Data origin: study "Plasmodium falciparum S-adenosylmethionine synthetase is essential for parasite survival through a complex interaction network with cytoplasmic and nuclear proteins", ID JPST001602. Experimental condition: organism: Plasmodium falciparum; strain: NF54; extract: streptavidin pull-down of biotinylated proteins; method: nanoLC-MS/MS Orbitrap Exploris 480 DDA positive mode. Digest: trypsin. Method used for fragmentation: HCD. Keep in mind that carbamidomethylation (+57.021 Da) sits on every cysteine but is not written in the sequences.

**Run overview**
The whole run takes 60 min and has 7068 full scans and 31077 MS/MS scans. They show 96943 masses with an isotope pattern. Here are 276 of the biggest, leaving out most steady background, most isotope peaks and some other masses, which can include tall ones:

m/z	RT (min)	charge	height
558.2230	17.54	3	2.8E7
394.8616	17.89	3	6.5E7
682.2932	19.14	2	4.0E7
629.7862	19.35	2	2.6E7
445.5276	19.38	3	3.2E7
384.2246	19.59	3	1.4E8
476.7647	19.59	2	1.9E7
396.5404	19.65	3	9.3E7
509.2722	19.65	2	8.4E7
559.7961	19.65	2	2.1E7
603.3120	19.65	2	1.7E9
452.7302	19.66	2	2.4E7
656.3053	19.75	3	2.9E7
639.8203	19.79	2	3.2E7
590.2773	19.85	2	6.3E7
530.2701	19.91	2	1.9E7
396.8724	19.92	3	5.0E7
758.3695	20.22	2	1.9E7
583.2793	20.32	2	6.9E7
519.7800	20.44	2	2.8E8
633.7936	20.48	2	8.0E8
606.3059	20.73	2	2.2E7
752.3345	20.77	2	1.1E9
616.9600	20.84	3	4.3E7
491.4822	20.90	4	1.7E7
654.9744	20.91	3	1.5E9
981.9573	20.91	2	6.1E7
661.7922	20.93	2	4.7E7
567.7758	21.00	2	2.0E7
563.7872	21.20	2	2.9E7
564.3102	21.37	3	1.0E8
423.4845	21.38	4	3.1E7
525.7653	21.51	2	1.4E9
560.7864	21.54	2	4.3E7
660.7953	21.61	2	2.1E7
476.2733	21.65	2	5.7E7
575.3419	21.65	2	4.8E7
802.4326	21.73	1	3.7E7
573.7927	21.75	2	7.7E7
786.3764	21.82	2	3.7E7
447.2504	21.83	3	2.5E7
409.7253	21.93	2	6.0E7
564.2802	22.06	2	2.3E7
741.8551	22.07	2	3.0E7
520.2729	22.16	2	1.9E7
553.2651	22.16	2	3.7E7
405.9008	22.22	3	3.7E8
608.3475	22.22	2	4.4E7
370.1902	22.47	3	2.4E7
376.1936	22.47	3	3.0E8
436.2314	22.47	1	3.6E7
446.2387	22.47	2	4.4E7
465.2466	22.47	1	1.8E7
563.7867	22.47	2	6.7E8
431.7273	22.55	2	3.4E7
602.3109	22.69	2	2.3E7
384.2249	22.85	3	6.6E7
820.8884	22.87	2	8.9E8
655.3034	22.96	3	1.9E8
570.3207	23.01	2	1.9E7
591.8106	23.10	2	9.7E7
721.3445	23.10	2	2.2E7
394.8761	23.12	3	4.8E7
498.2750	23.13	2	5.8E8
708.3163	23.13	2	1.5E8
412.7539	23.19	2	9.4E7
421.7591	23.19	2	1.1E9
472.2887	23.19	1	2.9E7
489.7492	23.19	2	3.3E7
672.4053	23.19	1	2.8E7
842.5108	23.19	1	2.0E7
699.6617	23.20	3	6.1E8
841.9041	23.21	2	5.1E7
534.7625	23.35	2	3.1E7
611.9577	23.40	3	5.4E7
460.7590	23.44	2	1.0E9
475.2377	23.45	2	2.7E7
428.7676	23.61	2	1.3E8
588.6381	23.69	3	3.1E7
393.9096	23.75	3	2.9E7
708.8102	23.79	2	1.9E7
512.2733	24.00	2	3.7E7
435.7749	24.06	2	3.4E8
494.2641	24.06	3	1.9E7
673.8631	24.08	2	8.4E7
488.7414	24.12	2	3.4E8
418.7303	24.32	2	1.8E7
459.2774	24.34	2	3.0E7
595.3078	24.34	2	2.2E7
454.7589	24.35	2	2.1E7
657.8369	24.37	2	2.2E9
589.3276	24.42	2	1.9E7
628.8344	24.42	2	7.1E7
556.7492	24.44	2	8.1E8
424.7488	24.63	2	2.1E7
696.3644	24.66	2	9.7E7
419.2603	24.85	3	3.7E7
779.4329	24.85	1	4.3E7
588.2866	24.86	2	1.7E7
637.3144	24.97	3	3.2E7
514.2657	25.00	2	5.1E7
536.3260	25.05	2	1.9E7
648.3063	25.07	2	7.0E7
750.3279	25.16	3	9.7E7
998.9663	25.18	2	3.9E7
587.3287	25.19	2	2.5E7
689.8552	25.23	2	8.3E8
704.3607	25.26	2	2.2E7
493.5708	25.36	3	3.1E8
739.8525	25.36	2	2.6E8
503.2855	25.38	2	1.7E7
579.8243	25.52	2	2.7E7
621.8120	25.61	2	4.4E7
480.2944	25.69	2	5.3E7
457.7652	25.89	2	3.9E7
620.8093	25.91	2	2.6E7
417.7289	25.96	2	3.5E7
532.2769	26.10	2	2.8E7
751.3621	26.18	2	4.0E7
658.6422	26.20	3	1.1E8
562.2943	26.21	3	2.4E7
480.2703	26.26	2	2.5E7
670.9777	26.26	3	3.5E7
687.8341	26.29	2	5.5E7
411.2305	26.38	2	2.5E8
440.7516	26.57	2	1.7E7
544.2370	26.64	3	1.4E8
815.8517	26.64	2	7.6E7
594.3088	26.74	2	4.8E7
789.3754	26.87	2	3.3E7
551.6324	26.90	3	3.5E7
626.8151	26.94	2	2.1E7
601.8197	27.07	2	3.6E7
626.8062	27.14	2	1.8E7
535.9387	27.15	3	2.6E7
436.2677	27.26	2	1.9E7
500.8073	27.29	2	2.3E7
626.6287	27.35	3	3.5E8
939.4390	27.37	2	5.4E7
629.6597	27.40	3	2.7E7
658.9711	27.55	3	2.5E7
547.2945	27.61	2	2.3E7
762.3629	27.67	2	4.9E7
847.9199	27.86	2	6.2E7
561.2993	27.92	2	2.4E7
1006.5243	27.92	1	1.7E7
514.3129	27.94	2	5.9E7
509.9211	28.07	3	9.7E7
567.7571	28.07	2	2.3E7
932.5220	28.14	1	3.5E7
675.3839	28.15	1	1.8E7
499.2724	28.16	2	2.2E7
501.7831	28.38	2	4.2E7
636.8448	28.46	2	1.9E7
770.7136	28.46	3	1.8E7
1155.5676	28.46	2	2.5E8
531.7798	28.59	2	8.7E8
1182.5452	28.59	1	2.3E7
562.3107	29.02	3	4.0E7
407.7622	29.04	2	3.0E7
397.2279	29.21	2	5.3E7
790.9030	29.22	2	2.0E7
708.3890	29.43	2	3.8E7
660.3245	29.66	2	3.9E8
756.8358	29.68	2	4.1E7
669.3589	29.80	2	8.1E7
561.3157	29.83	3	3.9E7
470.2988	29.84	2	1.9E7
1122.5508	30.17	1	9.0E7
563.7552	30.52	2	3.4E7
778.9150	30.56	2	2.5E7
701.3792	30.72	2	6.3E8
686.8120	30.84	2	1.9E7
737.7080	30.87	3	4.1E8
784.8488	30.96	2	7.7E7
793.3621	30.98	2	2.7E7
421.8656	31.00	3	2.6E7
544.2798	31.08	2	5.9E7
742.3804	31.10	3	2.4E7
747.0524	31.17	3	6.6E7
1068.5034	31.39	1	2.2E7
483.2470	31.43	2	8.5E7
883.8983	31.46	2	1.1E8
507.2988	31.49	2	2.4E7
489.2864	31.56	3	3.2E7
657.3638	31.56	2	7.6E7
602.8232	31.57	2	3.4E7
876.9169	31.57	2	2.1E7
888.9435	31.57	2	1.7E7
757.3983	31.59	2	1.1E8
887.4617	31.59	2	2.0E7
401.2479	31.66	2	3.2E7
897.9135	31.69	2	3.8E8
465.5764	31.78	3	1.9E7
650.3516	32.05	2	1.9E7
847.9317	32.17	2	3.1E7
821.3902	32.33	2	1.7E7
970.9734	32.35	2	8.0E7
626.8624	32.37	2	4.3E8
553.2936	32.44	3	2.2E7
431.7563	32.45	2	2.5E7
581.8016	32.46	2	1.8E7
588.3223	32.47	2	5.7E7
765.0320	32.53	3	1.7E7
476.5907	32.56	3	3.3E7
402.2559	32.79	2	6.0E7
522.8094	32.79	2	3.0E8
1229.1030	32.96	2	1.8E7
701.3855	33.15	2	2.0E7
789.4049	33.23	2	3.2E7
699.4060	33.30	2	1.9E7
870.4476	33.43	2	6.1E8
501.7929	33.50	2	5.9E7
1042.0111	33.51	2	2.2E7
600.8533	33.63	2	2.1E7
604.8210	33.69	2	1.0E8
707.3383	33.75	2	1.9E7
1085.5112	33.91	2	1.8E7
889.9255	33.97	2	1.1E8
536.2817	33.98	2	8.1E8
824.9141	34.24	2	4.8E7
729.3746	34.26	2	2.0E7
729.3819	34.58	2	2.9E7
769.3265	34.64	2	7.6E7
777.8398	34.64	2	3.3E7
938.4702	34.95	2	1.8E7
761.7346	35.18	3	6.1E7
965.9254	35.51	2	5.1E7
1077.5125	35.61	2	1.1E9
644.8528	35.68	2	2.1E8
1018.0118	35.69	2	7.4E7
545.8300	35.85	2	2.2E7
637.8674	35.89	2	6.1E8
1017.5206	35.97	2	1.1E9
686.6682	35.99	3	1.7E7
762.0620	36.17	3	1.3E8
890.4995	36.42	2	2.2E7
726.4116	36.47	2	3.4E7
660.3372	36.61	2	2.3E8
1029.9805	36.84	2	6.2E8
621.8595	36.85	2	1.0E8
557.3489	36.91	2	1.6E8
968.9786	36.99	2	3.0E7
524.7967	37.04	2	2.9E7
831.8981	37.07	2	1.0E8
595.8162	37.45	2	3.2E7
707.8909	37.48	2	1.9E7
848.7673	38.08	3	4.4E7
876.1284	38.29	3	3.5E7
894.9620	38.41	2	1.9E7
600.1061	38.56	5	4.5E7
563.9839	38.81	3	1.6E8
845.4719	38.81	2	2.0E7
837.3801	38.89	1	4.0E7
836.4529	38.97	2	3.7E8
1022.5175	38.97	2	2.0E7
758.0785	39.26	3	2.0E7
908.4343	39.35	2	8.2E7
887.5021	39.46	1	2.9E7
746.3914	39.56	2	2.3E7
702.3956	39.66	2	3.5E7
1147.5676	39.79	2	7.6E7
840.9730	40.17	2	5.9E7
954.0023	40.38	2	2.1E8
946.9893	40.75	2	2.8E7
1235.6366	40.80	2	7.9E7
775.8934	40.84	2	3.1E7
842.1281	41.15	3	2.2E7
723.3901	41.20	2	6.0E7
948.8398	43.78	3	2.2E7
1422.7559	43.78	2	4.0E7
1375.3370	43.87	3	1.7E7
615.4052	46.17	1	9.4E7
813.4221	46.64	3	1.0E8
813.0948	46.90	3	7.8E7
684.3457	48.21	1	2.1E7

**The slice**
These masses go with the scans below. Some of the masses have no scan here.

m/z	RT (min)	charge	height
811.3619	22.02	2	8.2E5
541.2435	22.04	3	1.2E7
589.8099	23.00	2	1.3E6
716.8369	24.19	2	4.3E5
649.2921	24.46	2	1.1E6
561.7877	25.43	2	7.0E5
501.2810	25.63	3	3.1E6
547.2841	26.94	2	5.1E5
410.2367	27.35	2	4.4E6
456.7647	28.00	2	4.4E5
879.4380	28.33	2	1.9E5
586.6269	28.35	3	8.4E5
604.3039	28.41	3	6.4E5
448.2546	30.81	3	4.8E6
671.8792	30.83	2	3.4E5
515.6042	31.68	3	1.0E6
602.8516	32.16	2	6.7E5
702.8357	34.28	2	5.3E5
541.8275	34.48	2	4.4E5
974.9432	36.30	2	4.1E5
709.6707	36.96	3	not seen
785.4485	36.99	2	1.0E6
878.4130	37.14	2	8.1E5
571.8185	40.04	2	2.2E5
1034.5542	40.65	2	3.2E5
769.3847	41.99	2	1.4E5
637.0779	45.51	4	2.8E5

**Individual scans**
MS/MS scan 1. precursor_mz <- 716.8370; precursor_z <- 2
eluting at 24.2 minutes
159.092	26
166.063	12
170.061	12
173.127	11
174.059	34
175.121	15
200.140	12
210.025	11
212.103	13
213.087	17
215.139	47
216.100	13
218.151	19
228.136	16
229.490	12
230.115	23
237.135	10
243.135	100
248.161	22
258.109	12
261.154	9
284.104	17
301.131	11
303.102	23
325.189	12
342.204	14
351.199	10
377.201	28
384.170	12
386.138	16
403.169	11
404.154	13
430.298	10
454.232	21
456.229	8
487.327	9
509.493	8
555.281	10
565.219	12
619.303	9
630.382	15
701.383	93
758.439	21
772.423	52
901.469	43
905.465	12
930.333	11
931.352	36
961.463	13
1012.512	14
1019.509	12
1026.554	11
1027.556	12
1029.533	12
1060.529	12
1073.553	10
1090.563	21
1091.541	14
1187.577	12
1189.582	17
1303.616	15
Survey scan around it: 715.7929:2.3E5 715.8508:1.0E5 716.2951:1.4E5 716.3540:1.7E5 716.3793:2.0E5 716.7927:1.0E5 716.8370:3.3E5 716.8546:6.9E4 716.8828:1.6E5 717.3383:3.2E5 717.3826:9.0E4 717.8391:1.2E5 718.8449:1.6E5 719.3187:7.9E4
Proposed peptide: [Acetyl]-METQEAPNIETK
Confidence: 99%
Other possibilities: none
Ion assignments: y(2)+ 248.161, y(3)+ 377.201, y(6)+ 701.383, y(6)++ 351.199, y(7)+ 772.423, y(8)+ 901.469, y(9)+ 1029.533, b(1)+ 174.059, b(2)+ 303.102, b(3)+ 404.154, y(9)-NH3+ 1012.512, b(3)-H2O+ 386.138, int PNI 325.189, int PNIE 454.232, int PNIET 555.281

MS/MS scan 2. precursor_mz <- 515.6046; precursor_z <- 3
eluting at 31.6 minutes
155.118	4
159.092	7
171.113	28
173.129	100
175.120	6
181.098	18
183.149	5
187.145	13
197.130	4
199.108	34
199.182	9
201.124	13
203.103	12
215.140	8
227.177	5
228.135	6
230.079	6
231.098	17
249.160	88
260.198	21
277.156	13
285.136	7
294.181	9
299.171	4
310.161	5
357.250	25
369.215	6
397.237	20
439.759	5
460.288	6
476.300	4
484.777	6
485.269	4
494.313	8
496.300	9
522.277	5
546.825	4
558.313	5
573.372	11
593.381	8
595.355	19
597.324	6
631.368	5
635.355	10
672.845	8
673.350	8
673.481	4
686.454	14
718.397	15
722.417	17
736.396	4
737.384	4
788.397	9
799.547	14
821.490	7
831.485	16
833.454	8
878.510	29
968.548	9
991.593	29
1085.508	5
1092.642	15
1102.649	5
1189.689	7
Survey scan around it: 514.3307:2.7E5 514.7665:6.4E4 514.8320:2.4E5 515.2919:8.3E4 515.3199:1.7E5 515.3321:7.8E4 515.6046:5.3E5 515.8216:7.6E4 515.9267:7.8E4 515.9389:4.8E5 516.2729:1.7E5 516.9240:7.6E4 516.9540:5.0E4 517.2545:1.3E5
Proposed peptide: TVNDFHLSLEEIK
Confidence: 99%
Other possibilities: none
Ion assignments: y(2)+ 260.198, y(5)+ 631.368, y(6)+ 718.397, y(7)+ 831.485, y(8)+ 968.548, y(8)++ 484.777, y(9)++ 558.313, y(11)++ 672.845, b(2)+ 201.124, a(2)+ 173.129, y(11)++ M+1 673.350

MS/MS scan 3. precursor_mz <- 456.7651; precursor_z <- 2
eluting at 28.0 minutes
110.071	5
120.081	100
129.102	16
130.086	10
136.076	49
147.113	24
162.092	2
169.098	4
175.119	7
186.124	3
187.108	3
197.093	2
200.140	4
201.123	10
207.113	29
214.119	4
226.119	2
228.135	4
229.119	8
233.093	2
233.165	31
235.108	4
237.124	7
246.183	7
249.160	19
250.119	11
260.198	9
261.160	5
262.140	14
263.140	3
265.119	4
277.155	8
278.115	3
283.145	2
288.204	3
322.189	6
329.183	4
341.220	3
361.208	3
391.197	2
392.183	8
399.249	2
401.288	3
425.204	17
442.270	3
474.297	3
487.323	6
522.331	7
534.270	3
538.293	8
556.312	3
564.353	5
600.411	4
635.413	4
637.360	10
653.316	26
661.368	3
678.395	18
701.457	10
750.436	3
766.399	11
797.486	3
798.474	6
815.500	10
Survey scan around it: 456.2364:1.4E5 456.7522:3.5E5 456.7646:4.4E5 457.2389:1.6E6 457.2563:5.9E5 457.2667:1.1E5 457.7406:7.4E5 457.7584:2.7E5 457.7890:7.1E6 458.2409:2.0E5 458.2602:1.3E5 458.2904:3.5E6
Proposed peptide: NYIYVLK
Confidence: 90%
Other possibilities: YLNVYIK (5%)
Ion assignments under the best match: y(1)+ 147.113, y(2)+ 260.198, y(4)+ 522.331, y(5)+ 635.413, y(6)+ 798.474, b(2)+ 278.115, b(3)+ 391.197, y(1)-H2O+ 129.102, y(1)-NH3+ 130.086, a(2)+ 250.119, imm(Y) 136.076

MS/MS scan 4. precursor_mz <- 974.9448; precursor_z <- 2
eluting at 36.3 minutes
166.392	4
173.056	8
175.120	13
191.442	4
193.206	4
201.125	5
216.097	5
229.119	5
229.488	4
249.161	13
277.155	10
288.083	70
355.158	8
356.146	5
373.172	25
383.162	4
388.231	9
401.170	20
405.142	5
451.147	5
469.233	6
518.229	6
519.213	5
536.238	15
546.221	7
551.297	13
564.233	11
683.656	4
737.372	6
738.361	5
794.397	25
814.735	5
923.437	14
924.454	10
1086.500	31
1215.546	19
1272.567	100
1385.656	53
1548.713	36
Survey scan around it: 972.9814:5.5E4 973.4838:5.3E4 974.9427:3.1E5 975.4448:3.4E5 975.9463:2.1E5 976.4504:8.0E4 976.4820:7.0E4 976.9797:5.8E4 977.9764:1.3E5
Proposed peptide: N[Deamidated]GDIYLGEYEGWYNVR
Confidence: 98%
Other possibilities: none
Ion assignments: y(1)+ 175.120, y(3)+ 388.231, y(4)+ 551.297, y(5)+ 737.372, y(6)+ 794.397, y(7)+ 923.437, y(8)+ 1086.500, y(9)+ 1215.546, y(10)+ 1272.567, y(11)+ 1385.656, y(12)+ 1548.713, b(2)+ 173.056, b(3)+ 288.083, b(4)+ 401.170, b(5)+ 564.233, b(4)-H2O+ 383.162, b(5)-H2O+ 546.221, a(4)+ 373.172, a(5)+ 536.238, int DI-CO 201.125, int DI 229.119, int IY-CO 249.161, int IY 277.155

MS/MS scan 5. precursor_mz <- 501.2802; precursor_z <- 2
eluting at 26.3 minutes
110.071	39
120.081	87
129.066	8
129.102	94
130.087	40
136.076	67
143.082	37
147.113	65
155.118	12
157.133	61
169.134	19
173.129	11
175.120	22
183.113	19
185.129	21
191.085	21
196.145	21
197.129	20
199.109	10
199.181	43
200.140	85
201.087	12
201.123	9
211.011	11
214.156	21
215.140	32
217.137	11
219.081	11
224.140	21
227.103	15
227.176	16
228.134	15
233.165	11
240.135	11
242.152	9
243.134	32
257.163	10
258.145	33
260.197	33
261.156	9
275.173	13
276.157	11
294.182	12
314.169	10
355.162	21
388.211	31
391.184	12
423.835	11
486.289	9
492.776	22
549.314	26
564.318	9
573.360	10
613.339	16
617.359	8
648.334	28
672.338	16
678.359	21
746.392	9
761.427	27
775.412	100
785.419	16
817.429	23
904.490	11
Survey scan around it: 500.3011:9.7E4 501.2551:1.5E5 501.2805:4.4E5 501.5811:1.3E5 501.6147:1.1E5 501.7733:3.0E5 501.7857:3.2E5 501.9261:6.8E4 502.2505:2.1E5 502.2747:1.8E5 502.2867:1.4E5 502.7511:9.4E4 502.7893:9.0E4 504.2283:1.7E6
Proposed peptide: AIAELIDEK
Confidence: 99%
Other possibilities: none
Ion assignments: y(1)+ 147.113, y(2)+ 276.157, y(3)+ 391.184, y(5)+ 617.359, y(6)+ 746.392, y(7)+ 817.429, b(2)+ 185.129, y(1)-H2O+ 129.102, y(1)-NH3+ 130.087, y(2)-H2O+ 258.145, a(2)+ 157.133

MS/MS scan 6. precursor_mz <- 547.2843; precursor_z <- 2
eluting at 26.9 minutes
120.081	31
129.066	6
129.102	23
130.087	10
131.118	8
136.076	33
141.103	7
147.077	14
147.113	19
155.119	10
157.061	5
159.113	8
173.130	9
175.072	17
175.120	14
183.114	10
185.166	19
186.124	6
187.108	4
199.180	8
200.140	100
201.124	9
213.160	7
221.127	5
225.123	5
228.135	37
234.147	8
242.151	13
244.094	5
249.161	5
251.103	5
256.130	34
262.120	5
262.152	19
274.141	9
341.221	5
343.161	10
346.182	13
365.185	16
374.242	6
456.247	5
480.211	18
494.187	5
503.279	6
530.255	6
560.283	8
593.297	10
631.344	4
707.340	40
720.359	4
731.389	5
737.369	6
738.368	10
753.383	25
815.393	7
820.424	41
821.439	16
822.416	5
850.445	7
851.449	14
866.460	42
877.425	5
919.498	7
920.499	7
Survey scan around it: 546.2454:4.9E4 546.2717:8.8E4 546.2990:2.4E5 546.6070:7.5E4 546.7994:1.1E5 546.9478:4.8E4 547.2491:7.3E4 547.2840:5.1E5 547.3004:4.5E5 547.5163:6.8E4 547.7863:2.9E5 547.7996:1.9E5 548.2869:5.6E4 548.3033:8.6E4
Proposed peptide: SSVINLDMSK
Confidence: 99%
Other possibilities: none
Ion assignments: y(1)+ 147.113, y(2)+ 234.147, y(3)+ 365.185, y(4)+ 480.211, y(5)+ 593.297, y(6)+ 707.340, y(7)+ 820.424, y(8)+ 919.498, b(2)+ 175.072, b(3)+ 274.141, y(1)-H2O+ 129.102, y(1)-NH3+ 130.087, b(2)-H2O+ 157.061, b(3)-H2O+ 256.130, a(2)+ 147.077, int NLD 343.161, int INLD 456.247, y(8)+ M+1 920.499
Likely co-fragmented peptide: NILSYENIK, charge 2, m/z 547.30; its peaks: b(2)+ 228.135, b(3)+ 341.221, y(3)+ 374.242, b(6)+ 720.359, y(6)+ 753.383, y(7)+ 866.460

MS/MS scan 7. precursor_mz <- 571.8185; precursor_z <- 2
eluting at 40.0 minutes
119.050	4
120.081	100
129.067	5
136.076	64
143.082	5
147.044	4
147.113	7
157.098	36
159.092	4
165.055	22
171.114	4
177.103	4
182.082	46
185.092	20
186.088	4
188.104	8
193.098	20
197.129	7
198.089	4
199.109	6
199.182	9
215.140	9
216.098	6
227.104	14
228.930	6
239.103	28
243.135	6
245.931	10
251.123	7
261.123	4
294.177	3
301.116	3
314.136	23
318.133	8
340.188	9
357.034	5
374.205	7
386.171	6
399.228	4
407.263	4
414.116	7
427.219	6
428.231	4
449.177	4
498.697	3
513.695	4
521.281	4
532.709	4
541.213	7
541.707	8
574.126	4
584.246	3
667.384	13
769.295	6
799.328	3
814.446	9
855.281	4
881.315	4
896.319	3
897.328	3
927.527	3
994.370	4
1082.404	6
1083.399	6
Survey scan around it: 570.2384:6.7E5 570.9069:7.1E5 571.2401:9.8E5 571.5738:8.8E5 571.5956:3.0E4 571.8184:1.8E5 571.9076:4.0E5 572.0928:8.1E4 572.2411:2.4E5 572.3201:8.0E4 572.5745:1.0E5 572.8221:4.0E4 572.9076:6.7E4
Proposed peptide: NTLFPYLFK
Confidence: 99%
Other possibilities: none
Ion assignments: y(1)+ 147.113, y(2)+ 294.177, y(3)+ 407.263, y(5)+ 667.384, y(6)+ 814.446, y(7)+ 927.527, b(2)+ 216.098, b(2)-H2O+ 198.089, a(2)+ 188.104, int PYL 374.205, imm(F) 120.081, imm(Y) 136.076

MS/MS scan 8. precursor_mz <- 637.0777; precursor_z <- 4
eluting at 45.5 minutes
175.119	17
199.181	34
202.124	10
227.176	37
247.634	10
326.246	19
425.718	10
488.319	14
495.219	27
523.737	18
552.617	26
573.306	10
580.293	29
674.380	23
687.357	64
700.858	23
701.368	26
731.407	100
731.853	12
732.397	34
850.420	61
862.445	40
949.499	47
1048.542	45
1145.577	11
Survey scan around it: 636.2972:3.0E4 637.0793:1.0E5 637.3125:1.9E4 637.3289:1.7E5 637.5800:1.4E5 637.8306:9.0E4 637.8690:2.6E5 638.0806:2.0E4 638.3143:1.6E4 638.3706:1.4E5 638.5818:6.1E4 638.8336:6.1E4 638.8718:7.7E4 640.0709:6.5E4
Proposed peptide: unassigned

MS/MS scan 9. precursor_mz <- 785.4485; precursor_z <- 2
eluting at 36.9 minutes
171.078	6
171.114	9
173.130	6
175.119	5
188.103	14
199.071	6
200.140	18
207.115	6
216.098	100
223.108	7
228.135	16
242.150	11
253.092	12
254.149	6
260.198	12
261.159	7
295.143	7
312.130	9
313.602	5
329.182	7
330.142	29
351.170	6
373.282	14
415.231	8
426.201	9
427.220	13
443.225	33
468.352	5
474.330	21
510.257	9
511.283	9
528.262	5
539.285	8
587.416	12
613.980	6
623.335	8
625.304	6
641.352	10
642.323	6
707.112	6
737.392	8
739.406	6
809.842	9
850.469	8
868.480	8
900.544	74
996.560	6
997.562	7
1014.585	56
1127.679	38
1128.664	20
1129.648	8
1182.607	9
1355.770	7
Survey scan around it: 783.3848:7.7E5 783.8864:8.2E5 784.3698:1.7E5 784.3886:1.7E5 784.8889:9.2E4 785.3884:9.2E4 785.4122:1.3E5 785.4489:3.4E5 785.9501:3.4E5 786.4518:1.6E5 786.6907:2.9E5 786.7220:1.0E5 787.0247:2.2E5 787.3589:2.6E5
Proposed peptide: NTNLLNPTDITIIK
Confidence: 99%
Other possibilities: none
Ion assignments: y(2)+ 260.198, y(3)+ 373.282, y(4)+ 474.330, y(5)+ 587.416, y(8)+ 900.544, y(9)+ 1014.585, y(10)+ 1127.679, b(2)+ 216.098, b(3)+ 330.142, b(4)+ 443.225, y(9)-NH3+ 997.562, b(2)-NH3+ 199.071, b(3)-H2O+ 312.130, b(4)-NH3+ 426.201, b(5)-NH3+ 539.285, a(2)+ 188.103, a(4)+ 415.231, int NL-CO 200.140, int NL 228.135, int TNL 329.182, int PTDI 427.220, int PTDITI 641.352

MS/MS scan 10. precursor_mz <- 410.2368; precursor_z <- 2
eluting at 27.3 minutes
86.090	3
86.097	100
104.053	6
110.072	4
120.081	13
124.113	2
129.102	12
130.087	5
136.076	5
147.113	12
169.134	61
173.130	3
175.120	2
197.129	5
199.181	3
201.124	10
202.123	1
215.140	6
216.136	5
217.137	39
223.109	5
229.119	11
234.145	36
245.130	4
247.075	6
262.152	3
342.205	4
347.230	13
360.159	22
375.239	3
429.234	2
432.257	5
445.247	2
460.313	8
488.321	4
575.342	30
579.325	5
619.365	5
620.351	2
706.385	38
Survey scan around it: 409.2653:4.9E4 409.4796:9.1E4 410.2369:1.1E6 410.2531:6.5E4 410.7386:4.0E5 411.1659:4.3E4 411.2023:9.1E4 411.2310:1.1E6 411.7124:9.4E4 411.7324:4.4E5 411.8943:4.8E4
Proposed peptide: LMDLISK
Confidence: 85%
Other possibilities: LMDLLSK (5%); LMDILSK (5%)
Ion assignments under the best match: y(1)+ 147.113, y(2)+ 234.145, y(3)+ 347.230, y(4)+ 460.313, y(5)+ 575.342, y(6)+ 706.385, b(2)+ 245.130, b(3)+ 360.159, y(1)-H2O+ 129.102, y(1)-NH3+ 130.087, y(2)-H2O+ 216.136, a(2)+ 217.137, int IS-CO 173.130, int IS 201.124, int DL 229.119, int MD 247.075, int DLI 342.205, int DLIS 429.234, imm(L/I) 86.097, imm(M) 104.053

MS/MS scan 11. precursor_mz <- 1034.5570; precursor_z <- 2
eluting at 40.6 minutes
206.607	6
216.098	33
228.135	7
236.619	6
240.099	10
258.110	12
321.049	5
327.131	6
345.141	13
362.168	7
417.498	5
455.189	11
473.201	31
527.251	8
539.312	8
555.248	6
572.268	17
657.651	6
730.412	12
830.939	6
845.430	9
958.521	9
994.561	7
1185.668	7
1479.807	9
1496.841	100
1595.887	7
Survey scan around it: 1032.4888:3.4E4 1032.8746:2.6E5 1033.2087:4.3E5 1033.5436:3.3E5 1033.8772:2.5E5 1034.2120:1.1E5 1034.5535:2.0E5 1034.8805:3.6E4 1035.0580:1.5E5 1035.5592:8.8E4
Proposed peptide: NTEQVPLTNIIDNINEIK
Confidence: 90%
Other possibilities: none
Ion assignments: y(6)+ 730.412, y(7)+ 845.430, y(8)+ 958.521, y(10)+ 1185.668, y(13)+ 1496.841, y(14)+ 1595.887, b(2)+ 216.098, b(3)+ 345.141, b(4)+ 473.201, b(5)+ 572.268, y(13)-NH3+ 1479.807, b(3)-H2O+ 327.131, b(4)-H2O+ 455.189, b(5)-NH3+ 555.248, int QV 228.135, int EQ-H2O 240.099, int EQ 258.110

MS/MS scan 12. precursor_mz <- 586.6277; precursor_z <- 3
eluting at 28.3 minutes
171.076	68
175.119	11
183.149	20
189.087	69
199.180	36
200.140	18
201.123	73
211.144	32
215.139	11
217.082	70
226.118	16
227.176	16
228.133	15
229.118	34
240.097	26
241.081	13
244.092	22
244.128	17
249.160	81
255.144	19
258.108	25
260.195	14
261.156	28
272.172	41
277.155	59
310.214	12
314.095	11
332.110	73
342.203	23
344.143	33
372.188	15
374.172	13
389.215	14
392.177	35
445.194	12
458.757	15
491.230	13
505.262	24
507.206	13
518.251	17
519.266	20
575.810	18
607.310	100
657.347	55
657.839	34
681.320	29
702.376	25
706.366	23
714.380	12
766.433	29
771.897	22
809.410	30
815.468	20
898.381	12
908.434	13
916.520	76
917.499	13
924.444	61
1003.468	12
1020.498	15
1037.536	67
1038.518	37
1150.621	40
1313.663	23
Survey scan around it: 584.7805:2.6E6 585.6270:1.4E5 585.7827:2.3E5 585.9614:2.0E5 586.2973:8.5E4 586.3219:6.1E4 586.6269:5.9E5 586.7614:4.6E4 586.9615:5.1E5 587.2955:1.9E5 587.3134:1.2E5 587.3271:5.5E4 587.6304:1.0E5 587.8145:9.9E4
Proposed peptide: TDDIYLLDKYEQNK
Confidence: 99%
Other possibilities: none
Ion assignments: y(2)+ 261.156, y(3)+ 389.215, y(4)+ 518.251, y(5)+ 681.320, y(6)+ 809.410, y(7)+ 924.444, y(8)+ 1037.536, y(8)++ 519.266, y(9)+ 1150.621, y(9)++ 575.810, y(10)+ 1313.663, y(10)++ 657.347, b(2)+ 217.082, b(3)+ 332.110, b(4)+ 445.194, y(2)-NH3+ 244.128, y(3)-NH3+ 372.188, y(8)-NH3+ 1020.498, b(3)-H2O+ 314.095, a(2)+ 189.087, int LLD 342.203, int DDI 344.143, int DDIY 507.206

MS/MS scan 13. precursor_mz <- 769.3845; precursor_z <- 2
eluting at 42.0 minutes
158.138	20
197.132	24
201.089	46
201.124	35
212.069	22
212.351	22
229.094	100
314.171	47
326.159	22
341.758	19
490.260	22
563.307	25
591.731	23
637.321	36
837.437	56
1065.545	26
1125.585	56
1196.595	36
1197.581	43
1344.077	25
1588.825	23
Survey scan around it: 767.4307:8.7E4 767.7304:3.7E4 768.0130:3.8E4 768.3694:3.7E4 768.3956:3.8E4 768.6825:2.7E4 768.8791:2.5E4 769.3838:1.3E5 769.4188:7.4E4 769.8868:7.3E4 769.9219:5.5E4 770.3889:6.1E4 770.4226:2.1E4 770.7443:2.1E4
Proposed peptide: NNLMDISIFDLDK
Confidence: 99%
Other possibilities: none
Ion assignments: y(4)+ 490.260, y(5)+ 637.321, y(7)+ 837.437, y(9)+ 1065.545, y(10)+ 1196.595, b(2)+ 229.094, b(2)-NH3+ 212.069, int IS 201.124

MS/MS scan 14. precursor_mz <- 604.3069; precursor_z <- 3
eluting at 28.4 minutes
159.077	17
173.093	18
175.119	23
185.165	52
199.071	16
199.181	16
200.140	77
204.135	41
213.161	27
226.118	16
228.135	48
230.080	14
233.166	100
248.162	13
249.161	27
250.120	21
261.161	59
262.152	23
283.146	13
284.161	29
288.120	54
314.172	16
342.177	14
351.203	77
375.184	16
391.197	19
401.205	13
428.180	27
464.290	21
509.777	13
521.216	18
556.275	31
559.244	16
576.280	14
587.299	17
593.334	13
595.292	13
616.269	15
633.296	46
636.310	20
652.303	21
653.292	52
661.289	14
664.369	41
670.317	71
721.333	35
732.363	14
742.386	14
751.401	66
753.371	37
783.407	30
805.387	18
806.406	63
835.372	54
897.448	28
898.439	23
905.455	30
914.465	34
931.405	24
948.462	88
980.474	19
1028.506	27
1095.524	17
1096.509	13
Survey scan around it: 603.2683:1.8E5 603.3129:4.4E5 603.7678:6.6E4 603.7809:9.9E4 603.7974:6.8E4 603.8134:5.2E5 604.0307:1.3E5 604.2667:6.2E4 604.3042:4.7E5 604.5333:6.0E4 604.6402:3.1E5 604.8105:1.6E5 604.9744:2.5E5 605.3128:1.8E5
Proposed peptide: KNPTDNINYSAEIFGK
Confidence: 99%
Other possibilities: none
Ion assignments: y(2)+ 204.135, y(3)+ 351.203, y(4)+ 464.290, y(5)+ 593.334, y(6)+ 664.369, y(7)+ 751.401, y(8)+ 914.465, y(9)+ 1028.506, b(5)+ 556.275, b(6)+ 670.317, b(7)+ 783.407, b(8)+ 897.448, b(2)-NH3+ 226.118, b(6)-H2O+ 652.303, b(6)-NH3+ 653.292, int SAE 288.120, int AEI 314.172, int NIN 342.177, int INY 391.197, int SAEI 401.205, int NPTD 428.180

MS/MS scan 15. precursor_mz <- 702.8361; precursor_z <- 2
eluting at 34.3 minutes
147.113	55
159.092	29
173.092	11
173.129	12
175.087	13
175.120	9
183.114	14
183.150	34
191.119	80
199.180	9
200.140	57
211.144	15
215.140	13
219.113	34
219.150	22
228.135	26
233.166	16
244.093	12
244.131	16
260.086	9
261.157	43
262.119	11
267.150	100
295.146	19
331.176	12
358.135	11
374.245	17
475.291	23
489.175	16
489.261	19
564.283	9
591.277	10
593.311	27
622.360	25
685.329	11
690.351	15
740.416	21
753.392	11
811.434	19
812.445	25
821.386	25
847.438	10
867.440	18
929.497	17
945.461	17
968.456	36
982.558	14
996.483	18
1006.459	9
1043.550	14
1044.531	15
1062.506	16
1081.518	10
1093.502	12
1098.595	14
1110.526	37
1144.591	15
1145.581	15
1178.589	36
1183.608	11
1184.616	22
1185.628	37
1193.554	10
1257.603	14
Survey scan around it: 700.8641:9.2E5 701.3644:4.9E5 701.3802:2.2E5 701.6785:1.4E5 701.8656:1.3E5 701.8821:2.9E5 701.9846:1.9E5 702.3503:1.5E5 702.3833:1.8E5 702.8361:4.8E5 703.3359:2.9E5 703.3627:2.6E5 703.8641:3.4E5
Proposed peptide: FFNENMFTLNK
Confidence: 99%
Other possibilities: none
Ion assignments: y(1)+ 147.113, y(2)+ 261.157, y(3)+ 374.245, y(4)+ 475.291, y(5)+ 622.360, y(6)+ 753.392, y(7)+ 867.440, y(8)+ 996.483, y(9)+ 1110.526, y(10)+ 1257.603, b(2)+ 295.146, y(2)-NH3+ 244.131, y(9)-NH3+ 1093.502, a(2)+ 267.150, int NEN 358.135, int NENM 489.175
Likely co-fragmented peptide: NIPLFMVQNDSK, charge 2, m/z 703.36; its peaks: b(2)+ 228.135, y(5)+ 591.277, y(7)+ 821.386, y(8)+ 968.456, y(10)+ 1178.589

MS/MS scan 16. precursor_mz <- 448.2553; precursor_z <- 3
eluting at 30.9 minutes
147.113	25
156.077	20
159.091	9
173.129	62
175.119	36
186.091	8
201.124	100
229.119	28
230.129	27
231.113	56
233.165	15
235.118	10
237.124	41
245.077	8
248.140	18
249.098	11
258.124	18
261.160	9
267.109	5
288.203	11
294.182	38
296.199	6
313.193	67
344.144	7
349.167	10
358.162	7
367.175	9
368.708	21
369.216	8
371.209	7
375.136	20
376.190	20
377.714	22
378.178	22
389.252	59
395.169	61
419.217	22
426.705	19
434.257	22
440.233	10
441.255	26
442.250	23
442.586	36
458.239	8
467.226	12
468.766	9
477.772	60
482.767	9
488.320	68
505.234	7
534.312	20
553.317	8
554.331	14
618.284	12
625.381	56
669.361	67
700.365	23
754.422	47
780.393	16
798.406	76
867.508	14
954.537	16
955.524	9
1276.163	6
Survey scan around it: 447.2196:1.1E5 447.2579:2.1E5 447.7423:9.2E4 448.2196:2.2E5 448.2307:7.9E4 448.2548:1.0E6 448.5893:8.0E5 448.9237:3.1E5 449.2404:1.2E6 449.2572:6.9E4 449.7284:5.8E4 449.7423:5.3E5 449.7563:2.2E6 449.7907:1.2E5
Proposed peptide: QFLSLEHVTIR
Confidence: 99%
Other possibilities: none
Ion assignments: y(1)+ 175.119, y(2)+ 288.203, y(3)+ 389.252, y(4)+ 488.320, y(5)+ 625.381, y(5)++ 313.193, y(6)+ 754.422, y(6)++ 377.714, y(7)+ 867.508, y(7)++ 434.257, y(8)+ 954.537, y(8)++ 477.772, y(9)++ 534.312, y(6)-H2O++ 368.708, y(8)-H2O++ 468.766, b(2)-H2O+ 258.124, b(3)-H2O+ 371.209, b(4)-H2O+ 458.239, b(6)-H2O+ 700.365, b(7)-H2O++ 419.217, a(2)+ 248.140, precursor-H2O+++ 442.250, int LS-CO 173.129, int LS 201.124, int FL-CO 233.165, int EH-H2O 249.098, int FL 261.160, int EH 267.109, int SLEH 467.226, precursor-H2O+++ M+1 442.586
Likely co-fragmented peptide: VEDLFFK, charge 2, m/z 449.24; its peaks: y(1)+ 147.113, b(2)+ 229.119, y(2)+ 294.182, b(3)+ 344.144, y(4)+ 554.331, y(5)+ 669.361, y(6)+ 798.406

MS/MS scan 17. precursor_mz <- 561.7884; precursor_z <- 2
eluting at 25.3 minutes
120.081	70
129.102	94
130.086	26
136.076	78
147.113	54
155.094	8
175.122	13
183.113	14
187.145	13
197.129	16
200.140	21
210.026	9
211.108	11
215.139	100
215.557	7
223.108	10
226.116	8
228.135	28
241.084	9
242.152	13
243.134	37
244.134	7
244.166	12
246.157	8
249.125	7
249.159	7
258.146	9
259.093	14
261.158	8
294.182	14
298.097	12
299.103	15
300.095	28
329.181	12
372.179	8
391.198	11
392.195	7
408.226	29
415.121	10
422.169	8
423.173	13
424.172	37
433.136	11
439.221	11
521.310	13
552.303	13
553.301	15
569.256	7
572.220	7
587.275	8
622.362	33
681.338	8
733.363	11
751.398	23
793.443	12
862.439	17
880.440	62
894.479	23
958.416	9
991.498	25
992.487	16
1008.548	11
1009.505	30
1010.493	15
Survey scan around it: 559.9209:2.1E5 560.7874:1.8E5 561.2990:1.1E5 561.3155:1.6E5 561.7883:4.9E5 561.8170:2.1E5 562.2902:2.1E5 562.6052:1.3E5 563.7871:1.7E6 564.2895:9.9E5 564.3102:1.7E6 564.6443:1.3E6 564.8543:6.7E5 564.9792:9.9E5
Proposed peptide: LEEETLNFK
Confidence: 99%
Other possibilities: none
Ion assignments: y(1)+ 147.113, y(2)+ 294.182, y(3)+ 408.226, y(4)+ 521.310, y(4)++ 261.158, y(5)+ 622.362, y(6)+ 751.398, y(7)+ 880.440, b(2)+ 243.134, b(3)+ 372.179, y(1)-H2O+ 129.102, y(1)-NH3+ 130.086, y(3)-NH3+ 391.198, y(7)-H2O+ 862.439, a(2)+ 215.139, imm(F) 120.081
Likely co-fragmented peptide: INTLQIYEK, charge 2, m/z 561.32; its peaks: b(2)+ 228.135, b(3)+ 329.181, y(3)+ 439.221, y(4)+ 552.303, y(6)+ 793.443

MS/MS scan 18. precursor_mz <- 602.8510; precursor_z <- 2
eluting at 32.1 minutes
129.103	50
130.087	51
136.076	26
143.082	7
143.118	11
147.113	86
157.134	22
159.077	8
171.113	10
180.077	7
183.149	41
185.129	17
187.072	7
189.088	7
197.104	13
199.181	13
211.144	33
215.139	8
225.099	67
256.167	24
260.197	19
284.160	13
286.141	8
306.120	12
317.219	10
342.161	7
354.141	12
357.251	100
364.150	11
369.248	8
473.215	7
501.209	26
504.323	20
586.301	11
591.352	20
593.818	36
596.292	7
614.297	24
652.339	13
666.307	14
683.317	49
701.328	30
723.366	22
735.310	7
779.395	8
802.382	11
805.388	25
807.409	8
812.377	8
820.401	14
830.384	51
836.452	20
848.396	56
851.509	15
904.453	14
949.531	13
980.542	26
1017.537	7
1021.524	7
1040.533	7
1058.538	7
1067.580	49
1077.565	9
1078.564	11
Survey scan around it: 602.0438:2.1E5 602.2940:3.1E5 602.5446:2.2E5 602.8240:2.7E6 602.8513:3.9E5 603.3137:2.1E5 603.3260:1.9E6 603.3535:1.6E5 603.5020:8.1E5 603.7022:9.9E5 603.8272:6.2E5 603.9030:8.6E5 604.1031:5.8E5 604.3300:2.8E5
Proposed peptide: AAIILAGYDGIK
Confidence: 99%
Other possibilities: none
Ion assignments: y(1)+ 147.113, y(2)+ 260.197, y(3)+ 317.219, y(6)+ 652.339, y(7)+ 723.366, y(8)+ 836.452, y(9)+ 949.531, b(2)+ 143.082, b(3)+ 256.167, b(4)+ 369.248, y(1)-H2O+ 129.103, y(1)-NH3+ 130.087, int DGI 286.141, imm(Y) 136.076

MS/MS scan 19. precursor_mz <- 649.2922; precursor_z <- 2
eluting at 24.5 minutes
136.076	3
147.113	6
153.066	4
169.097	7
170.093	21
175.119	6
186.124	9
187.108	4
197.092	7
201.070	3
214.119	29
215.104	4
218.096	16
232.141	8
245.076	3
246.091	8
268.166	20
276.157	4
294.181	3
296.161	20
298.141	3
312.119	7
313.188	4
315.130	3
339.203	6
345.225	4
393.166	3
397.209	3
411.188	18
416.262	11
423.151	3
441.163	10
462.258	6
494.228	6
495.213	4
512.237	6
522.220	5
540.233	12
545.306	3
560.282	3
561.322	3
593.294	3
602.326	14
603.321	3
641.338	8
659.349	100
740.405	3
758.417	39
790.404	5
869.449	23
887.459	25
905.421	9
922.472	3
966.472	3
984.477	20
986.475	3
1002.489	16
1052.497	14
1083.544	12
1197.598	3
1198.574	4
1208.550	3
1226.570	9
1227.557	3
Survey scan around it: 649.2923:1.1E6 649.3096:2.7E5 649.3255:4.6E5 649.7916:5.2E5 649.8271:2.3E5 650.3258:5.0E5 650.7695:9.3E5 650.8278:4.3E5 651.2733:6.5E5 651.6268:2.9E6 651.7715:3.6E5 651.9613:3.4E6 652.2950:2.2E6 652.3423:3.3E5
Proposed peptide: NMFDNDVSVEK
Confidence: 90%
Other possibilities: none
Ion assignments: y(1)+ 147.113, y(2)+ 276.157, y(4)+ 462.258, y(5)+ 561.322, y(7)+ 790.404, y(8)+ 905.421, y(9)+ 1052.497, b(2)+ 246.091, b(3)+ 393.166, a(2)+ 218.096

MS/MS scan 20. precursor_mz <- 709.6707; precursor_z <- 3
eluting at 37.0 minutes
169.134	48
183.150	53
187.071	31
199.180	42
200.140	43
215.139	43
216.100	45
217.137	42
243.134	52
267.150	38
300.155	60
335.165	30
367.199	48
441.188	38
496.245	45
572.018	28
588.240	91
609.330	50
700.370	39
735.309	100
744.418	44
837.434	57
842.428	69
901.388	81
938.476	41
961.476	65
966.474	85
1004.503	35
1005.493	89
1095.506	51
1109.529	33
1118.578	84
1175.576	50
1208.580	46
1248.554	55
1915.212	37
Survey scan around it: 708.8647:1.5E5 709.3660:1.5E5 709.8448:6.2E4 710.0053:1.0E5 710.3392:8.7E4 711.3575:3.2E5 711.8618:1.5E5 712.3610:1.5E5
Proposed peptide: SFHSEFPSLEEDILEGYK
Confidence: 99%
Other possibilities: none
Ion assignments: y(3)+ 367.199, y(4)+ 496.245, y(5)+ 609.330, y(7)+ 837.434, y(8)+ 966.474, y(9)+ 1095.506, y(10)+ 1208.580, b(5)+ 588.240, b(6)+ 735.309, b(4)-H2O+ 441.188, b(8)-H2O+ 901.388, int LEG 300.155

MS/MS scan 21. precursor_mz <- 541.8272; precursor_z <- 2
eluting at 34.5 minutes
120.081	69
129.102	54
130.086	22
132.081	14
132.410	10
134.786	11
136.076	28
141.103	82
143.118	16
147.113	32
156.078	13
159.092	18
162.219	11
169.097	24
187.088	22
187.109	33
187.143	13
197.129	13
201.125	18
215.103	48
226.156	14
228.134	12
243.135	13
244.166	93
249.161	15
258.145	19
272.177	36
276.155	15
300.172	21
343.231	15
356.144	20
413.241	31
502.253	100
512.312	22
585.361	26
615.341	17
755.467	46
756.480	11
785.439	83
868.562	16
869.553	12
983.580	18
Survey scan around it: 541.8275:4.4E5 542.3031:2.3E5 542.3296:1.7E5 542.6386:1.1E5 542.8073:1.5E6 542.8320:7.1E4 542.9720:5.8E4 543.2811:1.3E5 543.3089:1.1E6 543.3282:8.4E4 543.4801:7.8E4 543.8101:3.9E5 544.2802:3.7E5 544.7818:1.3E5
Proposed peptide: VDLGIIEVPK
Confidence: 99%
Other possibilities: none
Ion assignments: y(1)+ 147.113, y(2)+ 244.166, y(3)+ 343.231, y(5)+ 585.361, y(7)+ 755.467, y(9)+ 983.580, b(2)+ 215.103, y(1)-H2O+ 129.102, y(1)-NH3+ 130.086, y(2)-H2O+ 226.156, a(2)+ 187.109, int GIIE 413.241

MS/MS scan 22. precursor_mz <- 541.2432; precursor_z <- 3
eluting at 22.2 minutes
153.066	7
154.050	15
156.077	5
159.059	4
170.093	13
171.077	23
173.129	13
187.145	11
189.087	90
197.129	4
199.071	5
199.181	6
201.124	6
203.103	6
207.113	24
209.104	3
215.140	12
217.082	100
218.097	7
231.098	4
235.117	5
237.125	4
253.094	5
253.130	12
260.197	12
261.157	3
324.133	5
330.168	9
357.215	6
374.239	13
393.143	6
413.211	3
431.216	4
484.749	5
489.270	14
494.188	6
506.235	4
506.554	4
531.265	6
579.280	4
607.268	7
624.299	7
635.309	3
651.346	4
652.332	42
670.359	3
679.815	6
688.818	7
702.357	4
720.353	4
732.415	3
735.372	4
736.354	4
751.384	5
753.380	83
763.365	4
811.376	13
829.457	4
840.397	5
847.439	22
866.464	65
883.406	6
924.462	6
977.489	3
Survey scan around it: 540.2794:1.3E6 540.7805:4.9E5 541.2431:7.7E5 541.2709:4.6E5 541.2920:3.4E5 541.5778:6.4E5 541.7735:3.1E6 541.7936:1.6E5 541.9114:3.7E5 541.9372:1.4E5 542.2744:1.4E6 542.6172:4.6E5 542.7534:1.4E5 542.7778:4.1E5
Proposed peptide: NMEDAHICYNNLK
Confidence: 90%
Other possibilities: none
Ion assignments: y(2)+ 260.197, y(3)+ 374.239, y(5)+ 651.346, y(6)+ 811.376, y(7)+ 924.462, y(8)++ 531.265, y(10)++ 624.299, y(11)++ 688.818, y(3)-NH3+ 357.215, y(11)-H2O++ 679.815, a(2)+ 218.097

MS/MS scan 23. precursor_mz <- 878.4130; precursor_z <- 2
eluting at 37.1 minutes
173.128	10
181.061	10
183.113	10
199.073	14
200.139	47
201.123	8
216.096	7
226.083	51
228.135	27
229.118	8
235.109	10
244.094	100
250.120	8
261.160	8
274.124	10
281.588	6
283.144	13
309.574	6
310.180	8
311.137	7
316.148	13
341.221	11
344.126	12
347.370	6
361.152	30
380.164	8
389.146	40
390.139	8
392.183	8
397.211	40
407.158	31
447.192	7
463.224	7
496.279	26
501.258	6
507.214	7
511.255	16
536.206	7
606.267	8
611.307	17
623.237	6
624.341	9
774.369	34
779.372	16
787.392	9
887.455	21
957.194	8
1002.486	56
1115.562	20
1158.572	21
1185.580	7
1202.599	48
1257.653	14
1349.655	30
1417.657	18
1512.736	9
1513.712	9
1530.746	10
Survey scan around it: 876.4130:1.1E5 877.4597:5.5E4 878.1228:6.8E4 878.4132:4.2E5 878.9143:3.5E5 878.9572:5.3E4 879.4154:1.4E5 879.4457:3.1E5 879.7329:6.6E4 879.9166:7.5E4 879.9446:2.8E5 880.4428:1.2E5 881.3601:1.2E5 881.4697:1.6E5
Proposed peptide: ENYFSIDIYDVSYK
Confidence: 99%
Other possibilities: none
Ion assignments: y(2)+ 310.180, y(3)+ 397.211, y(4)+ 496.279, y(5)+ 611.307, y(6)+ 774.369, y(7)+ 887.455, y(8)+ 1002.486, y(9)+ 1115.562, y(10)+ 1202.599, y(11)+ 1349.655, y(12)+ 1512.736, b(2)+ 244.094, b(3)+ 407.158, y(10)-NH3+ 1185.580, b(2)-H2O+ 226.083, b(3)-H2O+ 389.146, a(2)+ 216.096, int SI-CO 173.128, int SI-H2O 183.113, int SI 201.123, int ID 229.118, int FS 235.109, int DIY 392.183, int FSID 463.224, int DIYD 507.214, int YFSI 511.255

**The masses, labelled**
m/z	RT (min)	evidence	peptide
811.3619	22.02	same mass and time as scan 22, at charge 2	NMEDAHICYNNLK
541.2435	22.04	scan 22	NMEDAHICYNNLK
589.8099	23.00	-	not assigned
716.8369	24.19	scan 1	[Acetyl]-METQEAPNIETK
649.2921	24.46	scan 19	NMFDNDVSVEK
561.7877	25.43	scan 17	LEEETLNFK
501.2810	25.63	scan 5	AIAELIDEK
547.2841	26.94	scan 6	SSVINLDMSK
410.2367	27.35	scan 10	LMDLISK
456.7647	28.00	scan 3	NYIYVLK
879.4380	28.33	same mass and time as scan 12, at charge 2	TDDIYLLDKYEQNK
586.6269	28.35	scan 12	TDDIYLLDKYEQNK
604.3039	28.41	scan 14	KNPTDNINYSAEIFGK
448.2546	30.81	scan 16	QFLSLEHVTIR
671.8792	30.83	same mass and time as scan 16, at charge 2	QFLSLEHVTIR
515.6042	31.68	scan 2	TVNDFHLSLEEIK
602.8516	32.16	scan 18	AAIILAGYDGIK
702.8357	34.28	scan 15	FFNENMFTLNK
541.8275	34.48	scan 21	VDLGIIEVPK
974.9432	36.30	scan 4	N[Deamidated]GDIYLGEYEGWYNVR
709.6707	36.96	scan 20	SFHSEFPSLEEDILEGYK
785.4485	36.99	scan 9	NTNLLNPTDITIIK
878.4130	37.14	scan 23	ENYFSIDIYDVSYK
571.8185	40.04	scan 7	NTLFPYLFK
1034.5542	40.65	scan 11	NTEQVPLTNIIDNINEIK
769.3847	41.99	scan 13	NNLMDISIFDLDK
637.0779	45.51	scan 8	not assigned